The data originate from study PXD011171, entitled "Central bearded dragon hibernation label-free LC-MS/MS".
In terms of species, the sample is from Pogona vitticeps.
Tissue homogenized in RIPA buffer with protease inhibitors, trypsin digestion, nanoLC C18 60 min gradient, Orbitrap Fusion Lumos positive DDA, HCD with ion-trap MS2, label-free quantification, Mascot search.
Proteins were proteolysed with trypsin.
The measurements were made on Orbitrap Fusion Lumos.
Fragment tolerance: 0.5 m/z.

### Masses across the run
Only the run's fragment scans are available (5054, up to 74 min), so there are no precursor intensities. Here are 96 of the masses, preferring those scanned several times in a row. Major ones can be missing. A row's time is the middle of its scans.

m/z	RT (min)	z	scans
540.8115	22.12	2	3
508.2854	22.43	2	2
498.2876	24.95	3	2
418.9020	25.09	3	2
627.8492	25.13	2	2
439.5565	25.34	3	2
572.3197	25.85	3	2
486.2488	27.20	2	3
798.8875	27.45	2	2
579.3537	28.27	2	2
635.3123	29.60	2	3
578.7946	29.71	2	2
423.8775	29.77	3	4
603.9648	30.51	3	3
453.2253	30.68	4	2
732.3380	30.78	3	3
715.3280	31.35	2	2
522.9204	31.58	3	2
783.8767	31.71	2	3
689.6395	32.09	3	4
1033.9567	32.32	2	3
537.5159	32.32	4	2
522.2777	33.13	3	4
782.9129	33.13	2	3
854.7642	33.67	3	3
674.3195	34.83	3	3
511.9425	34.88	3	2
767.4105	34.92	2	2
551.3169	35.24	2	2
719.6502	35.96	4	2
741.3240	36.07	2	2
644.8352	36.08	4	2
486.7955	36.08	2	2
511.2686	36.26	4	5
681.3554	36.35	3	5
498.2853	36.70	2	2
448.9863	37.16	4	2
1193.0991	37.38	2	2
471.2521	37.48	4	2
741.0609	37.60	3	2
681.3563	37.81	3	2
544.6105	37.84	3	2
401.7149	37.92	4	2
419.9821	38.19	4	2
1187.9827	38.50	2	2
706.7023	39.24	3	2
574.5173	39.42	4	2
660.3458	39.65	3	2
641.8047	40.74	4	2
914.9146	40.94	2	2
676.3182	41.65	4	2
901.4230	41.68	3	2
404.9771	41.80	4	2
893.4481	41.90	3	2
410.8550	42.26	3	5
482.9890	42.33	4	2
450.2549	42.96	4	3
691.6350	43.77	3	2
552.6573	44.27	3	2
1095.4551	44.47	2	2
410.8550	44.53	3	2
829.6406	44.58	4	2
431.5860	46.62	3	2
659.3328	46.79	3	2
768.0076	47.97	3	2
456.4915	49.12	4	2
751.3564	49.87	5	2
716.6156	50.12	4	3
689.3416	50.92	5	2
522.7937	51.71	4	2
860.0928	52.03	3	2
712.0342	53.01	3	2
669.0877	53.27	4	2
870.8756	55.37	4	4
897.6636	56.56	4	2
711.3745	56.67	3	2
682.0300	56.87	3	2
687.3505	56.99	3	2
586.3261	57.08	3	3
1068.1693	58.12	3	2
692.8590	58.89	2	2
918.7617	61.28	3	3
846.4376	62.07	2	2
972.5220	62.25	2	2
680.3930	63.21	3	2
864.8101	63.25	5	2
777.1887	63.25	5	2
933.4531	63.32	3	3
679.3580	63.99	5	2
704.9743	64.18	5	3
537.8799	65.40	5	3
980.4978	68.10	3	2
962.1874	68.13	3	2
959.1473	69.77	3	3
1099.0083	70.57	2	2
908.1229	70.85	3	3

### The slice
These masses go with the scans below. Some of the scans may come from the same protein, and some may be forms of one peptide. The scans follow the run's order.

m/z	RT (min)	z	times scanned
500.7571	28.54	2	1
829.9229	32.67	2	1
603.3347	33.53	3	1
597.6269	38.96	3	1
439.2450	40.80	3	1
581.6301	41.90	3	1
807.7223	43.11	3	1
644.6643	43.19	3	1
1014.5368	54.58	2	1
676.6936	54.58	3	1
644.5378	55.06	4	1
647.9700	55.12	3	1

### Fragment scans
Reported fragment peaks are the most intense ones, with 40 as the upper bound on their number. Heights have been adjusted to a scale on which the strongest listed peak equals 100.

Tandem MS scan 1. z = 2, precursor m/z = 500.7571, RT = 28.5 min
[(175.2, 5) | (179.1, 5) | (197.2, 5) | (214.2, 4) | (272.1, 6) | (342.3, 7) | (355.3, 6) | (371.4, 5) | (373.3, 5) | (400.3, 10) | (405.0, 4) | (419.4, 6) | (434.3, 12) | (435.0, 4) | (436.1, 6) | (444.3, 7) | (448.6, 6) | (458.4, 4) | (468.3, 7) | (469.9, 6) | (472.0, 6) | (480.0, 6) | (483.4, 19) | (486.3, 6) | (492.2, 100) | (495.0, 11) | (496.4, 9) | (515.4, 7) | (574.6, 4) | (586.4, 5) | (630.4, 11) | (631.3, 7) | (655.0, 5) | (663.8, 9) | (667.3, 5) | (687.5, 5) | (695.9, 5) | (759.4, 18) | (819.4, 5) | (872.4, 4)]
Top hit: QLEDDKPR (prob. 0.99)
Protein: Eukaryotic translation initiation factor 4B (EIF4B, A0A6J0SHE3)
Labelled peaks: 175.2 [y1+], 272.1 [y2+], 400.3 [y3+], 515.4 [y4+], 630.4 [y5+], 759.4 [y6+], 486.3 [b4+], 468.3 [b4-H2O+], 214.2 [a2+], 492.2 [precursor-H2O++]

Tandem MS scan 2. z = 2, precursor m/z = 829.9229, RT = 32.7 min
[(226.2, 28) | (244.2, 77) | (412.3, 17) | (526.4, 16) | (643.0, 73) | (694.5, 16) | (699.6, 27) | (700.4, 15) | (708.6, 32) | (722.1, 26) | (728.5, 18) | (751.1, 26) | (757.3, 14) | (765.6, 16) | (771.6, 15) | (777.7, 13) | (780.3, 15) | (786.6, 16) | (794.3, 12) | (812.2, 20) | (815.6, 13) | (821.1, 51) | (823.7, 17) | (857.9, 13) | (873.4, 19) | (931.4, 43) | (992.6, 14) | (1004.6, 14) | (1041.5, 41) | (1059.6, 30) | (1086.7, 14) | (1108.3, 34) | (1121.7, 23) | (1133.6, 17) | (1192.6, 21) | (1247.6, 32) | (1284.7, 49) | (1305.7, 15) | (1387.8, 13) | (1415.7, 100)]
Top hit: SASEPKKFEENPAPK (prob. 0.99)
Protein: Eukaryotic translation initiation factor 4B (EIF4B, A0A6J0SHE3)
Labelled peaks: 244.2 [y2+], 412.3 [y4+], 526.4 [y5+], 931.4 [y8+], 1059.6 [y9+], 1284.7 [y11+], 643.0 [y11++], 751.1 [y13++], 786.6 [y14++], 728.5 [b7+], 1004.6 [b9+], 1133.6 [b10+], 1247.6 [b11+], 1415.7 [b13+], 708.6 [b13++], 226.2 [y2-H2O+], 821.1 [precursor-H2O++]

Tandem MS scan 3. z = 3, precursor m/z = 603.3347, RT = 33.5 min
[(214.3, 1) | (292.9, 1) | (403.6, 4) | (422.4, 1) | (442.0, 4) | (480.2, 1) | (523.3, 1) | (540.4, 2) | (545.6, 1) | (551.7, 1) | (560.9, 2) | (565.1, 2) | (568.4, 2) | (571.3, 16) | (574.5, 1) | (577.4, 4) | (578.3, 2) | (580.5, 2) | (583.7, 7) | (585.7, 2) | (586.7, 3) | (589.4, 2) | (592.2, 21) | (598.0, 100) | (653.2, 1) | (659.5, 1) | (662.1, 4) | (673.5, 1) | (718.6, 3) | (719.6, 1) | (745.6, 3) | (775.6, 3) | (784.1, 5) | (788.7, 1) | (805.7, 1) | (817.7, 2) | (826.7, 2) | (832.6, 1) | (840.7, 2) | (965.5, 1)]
Top hit: QLEDDKPRLERRPR (prob. 0.99)
Protein: Eukaryotic translation initiation factor 4B (EIF4B, A0A6J0SHE3)
Labelled peaks: 662.1 [y10++], 784.1 [y12++], 560.9 [y13+++], 817.7 [b13++]

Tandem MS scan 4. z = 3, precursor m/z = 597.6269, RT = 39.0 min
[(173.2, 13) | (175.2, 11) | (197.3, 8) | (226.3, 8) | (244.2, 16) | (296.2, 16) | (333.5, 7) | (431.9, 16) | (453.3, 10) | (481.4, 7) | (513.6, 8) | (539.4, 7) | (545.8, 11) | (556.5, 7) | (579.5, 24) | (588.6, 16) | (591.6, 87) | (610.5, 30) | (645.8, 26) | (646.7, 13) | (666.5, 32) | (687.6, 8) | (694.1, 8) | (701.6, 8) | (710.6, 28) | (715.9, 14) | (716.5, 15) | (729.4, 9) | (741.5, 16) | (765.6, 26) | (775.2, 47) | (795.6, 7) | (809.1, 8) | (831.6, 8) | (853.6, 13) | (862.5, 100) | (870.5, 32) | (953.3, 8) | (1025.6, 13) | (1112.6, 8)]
Top hit: SSSVGSSSSYPVSPAHVR (prob. 0.99)
Protein: Plectin isoform X1 (PLEC, A0A6J0ULI9)
Labelled peaks: 579.5 [y5+], 666.5 [y6+], 862.5 [y8+], 431.9 [y8++], 1025.6 [y9+], 513.6 [y9++], 1112.6 [y10+], 687.6 [y13++], 715.9 [y14++], 244.2 [b3-H2O+], 175.2 [y1+ or b2+], 765.6 [y7+ or y15++]

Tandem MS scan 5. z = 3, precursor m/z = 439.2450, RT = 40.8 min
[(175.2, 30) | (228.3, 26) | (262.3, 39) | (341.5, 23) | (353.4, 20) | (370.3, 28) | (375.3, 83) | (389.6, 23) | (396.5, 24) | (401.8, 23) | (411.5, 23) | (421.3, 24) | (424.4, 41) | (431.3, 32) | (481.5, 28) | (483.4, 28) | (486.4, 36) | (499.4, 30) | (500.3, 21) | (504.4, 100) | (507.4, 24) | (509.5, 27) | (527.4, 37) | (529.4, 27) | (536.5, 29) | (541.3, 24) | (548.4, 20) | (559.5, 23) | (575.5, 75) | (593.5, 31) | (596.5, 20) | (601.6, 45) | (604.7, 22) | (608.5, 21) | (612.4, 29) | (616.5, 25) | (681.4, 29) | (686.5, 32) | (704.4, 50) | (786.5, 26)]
Top hit: LKQIEEAELSR (prob. 0.99)
Protein: Plectin isoform X1 (PLEC, A0A6J0ULI9)
Labelled peaks: 175.2 [y1+], 262.3 [y2+], 375.3 [y3+], 504.4 [y4+], 575.5 [y5+], 704.4 [y6+], 401.8 [y10+++], 370.3 [b3+], 483.4 [b4+], 612.4 [b5+]

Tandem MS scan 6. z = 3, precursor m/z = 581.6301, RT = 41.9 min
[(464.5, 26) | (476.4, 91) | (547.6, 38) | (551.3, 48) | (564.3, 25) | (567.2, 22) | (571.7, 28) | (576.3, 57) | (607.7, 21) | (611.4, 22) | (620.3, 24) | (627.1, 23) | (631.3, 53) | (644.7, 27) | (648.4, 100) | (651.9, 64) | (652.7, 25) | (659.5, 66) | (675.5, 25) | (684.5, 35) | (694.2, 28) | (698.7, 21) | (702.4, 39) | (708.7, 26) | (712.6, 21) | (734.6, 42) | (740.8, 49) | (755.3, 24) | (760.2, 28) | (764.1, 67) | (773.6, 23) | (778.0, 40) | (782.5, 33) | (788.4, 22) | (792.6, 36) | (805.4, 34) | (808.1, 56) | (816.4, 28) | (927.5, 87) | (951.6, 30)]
Top hit: KFEENPAPKFSYASK (prob. 0.90)
Protein: Eukaryotic translation initiation factor 4B (EIF4B, A0A6J0SHE3)
Labelled peaks: 702.4 [y6+], 927.5 [y8+], 464.5 [y8++], 734.6 [y13++], 808.1 [y14++], 648.4 [b5+], 816.4 [b7+], 755.3 [b13++]

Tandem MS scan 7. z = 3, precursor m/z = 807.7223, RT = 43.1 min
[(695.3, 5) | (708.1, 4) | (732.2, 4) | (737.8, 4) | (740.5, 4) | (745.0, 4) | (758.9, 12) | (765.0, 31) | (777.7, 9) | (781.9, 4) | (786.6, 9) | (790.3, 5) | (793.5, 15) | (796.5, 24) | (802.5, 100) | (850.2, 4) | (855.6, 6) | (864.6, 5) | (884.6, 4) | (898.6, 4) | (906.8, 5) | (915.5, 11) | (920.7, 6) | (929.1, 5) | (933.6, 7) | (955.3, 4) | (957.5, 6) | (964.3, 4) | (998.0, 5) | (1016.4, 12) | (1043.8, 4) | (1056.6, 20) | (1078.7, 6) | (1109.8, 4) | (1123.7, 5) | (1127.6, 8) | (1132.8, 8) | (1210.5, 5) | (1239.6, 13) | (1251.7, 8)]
Top hit: EGNVRVSRELAGHTGYLSC[+57.0215]C[+57.0215]R (prob. 0.99)
Protein: Guanine nucleotide-binding protein G(I)/G(S)/G(T) subunit beta-1 (GNB1, A0ABM5EKQ1)
Labelled peaks: 695.3 [y5+], 915.5 [y7+], 1016.4 [y8+], 1210.5 [y10+], 933.6 [y16++], 765.0 [y20+++], 898.6 [b8+], 920.7 [b17++], 758.9 [y20-H2O+++]

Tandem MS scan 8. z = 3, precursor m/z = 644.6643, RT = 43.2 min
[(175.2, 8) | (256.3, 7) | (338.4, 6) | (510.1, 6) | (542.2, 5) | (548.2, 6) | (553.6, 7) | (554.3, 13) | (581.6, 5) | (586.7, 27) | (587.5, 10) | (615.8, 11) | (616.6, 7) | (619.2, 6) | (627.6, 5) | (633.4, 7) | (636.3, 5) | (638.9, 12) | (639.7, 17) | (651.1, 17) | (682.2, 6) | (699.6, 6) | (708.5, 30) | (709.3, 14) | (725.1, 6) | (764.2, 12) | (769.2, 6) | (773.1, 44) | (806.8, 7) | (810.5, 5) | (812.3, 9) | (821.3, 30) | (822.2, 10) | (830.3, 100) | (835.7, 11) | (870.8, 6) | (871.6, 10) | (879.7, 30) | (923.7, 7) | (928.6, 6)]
Top hit: SSVNEDEAKAETIRNLR (prob. 0.90)
Protein: Synapsin-2 (SYN2, A0A6J0UDL7)
Labelled peaks: 651.1 [y11++], 708.5 [y12++], 773.1 [y13++], 830.3 [y14++], 615.8 [y16+++], 256.3 [b3-H2O+], 764.2 [y13-H2O++ or y13-NH3++], 879.7 [y15++ or b16++], 638.9 [precursor-H2O+++]

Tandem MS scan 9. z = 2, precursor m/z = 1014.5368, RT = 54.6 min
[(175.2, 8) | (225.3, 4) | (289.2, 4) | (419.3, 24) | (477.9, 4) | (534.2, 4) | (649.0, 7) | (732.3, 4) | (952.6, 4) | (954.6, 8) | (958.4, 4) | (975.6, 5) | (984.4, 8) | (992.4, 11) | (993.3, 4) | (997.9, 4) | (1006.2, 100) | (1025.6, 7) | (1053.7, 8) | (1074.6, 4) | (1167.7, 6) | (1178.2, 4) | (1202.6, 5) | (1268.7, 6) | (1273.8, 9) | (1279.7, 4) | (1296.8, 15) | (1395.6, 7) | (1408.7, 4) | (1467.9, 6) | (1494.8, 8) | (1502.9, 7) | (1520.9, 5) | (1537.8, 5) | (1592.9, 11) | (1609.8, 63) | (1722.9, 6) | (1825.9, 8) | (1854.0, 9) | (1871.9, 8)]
Top hit: RLQQTQAQVNEVVDIMR (prob. 0.99)
Protein: Vesicle-associated membrane protein 2-like (LOC110078709, A0ABM5G319)
Labelled peaks: 175.2 [y1+], 419.3 [y3+], 534.2 [y4+], 732.3 [y6+], 975.6 [y8+], 1074.6 [y9+], 1202.6 [y10+], 1273.8 [y11+], 1502.9 [y13+], 1871.9 [y16+], 954.6 [b8+], 477.9 [b8++], 1053.7 [b9+], 1167.7 [b10+], 1296.8 [b11+], 649.0 [b11++], 1395.6 [b12+], 1494.8 [b13+], 1609.8 [b14+], 1722.9 [b15+], 1854.0 [b16+], 289.2 [y2-NH3+], 958.4 [y8-NH3+], 1279.7 [b11-NH3+], 1592.9 [b14-NH3+], 1025.6 [a9+], 1268.7 [a11+], 1825.9 [a16+]

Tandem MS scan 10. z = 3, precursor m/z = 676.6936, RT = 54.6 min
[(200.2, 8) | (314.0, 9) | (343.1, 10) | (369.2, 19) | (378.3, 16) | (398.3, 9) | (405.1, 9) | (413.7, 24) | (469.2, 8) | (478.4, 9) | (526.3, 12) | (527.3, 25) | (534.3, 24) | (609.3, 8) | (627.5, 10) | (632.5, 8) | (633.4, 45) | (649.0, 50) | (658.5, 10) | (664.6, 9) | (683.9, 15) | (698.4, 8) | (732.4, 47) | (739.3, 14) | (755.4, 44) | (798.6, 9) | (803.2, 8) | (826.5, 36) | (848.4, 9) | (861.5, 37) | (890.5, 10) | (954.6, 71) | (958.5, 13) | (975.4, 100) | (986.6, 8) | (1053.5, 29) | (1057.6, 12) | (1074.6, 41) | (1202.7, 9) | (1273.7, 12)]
Same neutral mass as scan 9, at another charge and at about the same time. Recurring here: that scan's b9+, b11++, y4+, y6+, y8+, y9+, y10+ and y11+.
Top hit: RLQQTQAQVNEVVDIMR (prob. 0.99)
Protein: Vesicle-associated membrane protein 2-like (LOC110078709, A0ABM5G319)
Labelled peaks: 534.3 [y4+], 633.4 [y5+], 732.4 [y6+], 861.5 [y7+], 975.4 [y8+], 1074.6 [y9+], 1202.7 [y10+], 1273.7 [y11+], 398.3 [b3+], 526.3 [b4+], 627.5 [b5+], 755.4 [b6+], 378.3 [b6++], 826.5 [b7+], 413.7 [b7++], 954.6 [b8+], 1053.5 [b9+], 527.3 [b9++], 649.0 [b11++], 698.4 [b12++], 958.5 [y8-NH3+], 1057.6 [y9-NH3+], 609.3 [b5-H2O+], 798.6 [a7+]

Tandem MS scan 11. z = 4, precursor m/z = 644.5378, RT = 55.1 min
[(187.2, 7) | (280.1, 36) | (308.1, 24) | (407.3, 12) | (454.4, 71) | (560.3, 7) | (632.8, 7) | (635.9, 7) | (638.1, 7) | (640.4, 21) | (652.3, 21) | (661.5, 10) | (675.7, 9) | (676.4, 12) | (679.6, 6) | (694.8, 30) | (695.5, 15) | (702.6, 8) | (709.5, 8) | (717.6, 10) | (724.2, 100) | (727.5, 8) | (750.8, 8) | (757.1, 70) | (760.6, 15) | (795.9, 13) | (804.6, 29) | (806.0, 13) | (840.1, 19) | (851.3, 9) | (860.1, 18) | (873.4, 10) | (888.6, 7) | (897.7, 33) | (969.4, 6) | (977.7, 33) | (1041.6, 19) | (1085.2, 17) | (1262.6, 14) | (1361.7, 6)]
Top hit: C[+57.0215]FVSGAC[+57.0215]DASAKLWDVREGMC[+57.0215]R (prob. 0.99)
Protein: Guanine nucleotide-binding protein G(I)/G(S)/G(T) subunit beta-1 (GNB1, A0ABM5EKQ1)
Labelled peaks: 652.3 [y5+], 454.4 [y7++], 661.5 [y10++], 804.6 [y13++], 840.1 [y14++], 560.3 [y14+++], 897.7 [y15++], 977.7 [y16++], 1041.6 [y18++], 694.8 [y18+++], 1085.2 [y19++], 757.1 [y20+++], 806.0 [y21+++], 308.1 [b2+], 407.3 [b3+], 888.6 [y15-H2O++], 280.1 [a2+], 640.4 [precursor-H2O++++]

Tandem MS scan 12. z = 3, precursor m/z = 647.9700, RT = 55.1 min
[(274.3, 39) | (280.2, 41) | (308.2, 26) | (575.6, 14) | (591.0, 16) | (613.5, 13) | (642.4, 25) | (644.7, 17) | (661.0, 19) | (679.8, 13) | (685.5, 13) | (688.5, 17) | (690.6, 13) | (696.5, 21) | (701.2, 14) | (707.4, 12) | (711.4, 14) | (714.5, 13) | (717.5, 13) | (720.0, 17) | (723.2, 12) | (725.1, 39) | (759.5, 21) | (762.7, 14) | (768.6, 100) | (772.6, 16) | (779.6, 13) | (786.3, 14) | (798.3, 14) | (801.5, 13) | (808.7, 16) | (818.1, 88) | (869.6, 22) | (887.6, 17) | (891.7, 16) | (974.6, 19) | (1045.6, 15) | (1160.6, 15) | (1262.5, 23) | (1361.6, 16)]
Compared with scan 11, this peptide measures about 633.23 Da lighter. Shared peaks include scan 11's b2+. Moved by the same mass, divided by the ion's charge: that scan's y16++ to 661.0 (y11++ here), y18++ to 725.1 (y13++ here), y19++ to 768.6 (y14++ here).
Top hit: C[+57.0215]FVSGAC[+57.0215]DASAKLWDVR (prob. 0.99)
Protein: Guanine nucleotide-binding protein G(I)/G(S)/G(T) subunit beta-1 (GNB1, A0ABM5EKQ1)
Labelled peaks: 274.3 [y2+], 688.5 [y5+], 887.6 [y7+], 974.6 [y8+], 1045.6 [y9+], 1160.6 [y10+], 661.0 [y11++], 696.5 [y12++], 725.1 [y13++], 768.6 [y14++], 818.1 [y15++], 891.7 [y16++], 308.2 [b2+], 869.6 [y7-H2O+], 759.5 [y14-H2O++], 280.2 [a2+]

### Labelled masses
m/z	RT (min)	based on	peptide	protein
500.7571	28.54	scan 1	QLEDDKPR	EIF4B
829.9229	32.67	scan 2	SASEPKKFEENPAPK	EIF4B
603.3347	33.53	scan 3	QLEDDKPRLERRPR	EIF4B
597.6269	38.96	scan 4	SSSVGSSSSYPVSPAHVR	PLEC
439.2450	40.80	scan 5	LKQIEEAELSR	PLEC
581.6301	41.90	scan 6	KFEENPAPKFSYASK	EIF4B
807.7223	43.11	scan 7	EGNVRVSRELAGHTGYLSC[+57.0215]C[+57.0215]R	GNB1
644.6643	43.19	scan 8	SSVNEDEAKAETIRNLR	SYN2
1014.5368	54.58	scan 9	RLQQTQAQVNEVVDIMR	Vesicle-associated membrane protein 2-like (A0ABM5G319)
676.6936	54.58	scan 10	RLQQTQAQVNEVVDIMR	Vesicle-associated membrane protein 2-like (A0ABM5G319)
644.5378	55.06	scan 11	C[+57.0215]FVSGAC[+57.0215]DASAKLWDVREGMC[+57.0215]R	GNB1
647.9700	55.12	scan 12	C[+57.0215]FVSGAC[+57.0215]DASAKLWDVR	GNB1

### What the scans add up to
- Scans 1, 2, 3 and 6: 4 peptides of Eukaryotic translation initiation factor 4B (EIF4B, A0A6J0SHE3). These scans cover residues 389-402 and 585-605 of its 624 residues.
- Scans 4 and 5: 2 peptides of Plectin isoform X1 (PLEC, A0A6J0ULI9). These scans cover residues 1582-1592 and 4403-4420 of its 4731 residues.
- Scans 7, 11 and 12: 3 peptides of Guanine nucleotide-binding protein G(I)/G(S)/G(T) subunit beta-1 (GNB1, A0ABM5EKQ1). These scans cover residues 130-150 and 198-219 of its 340 residues.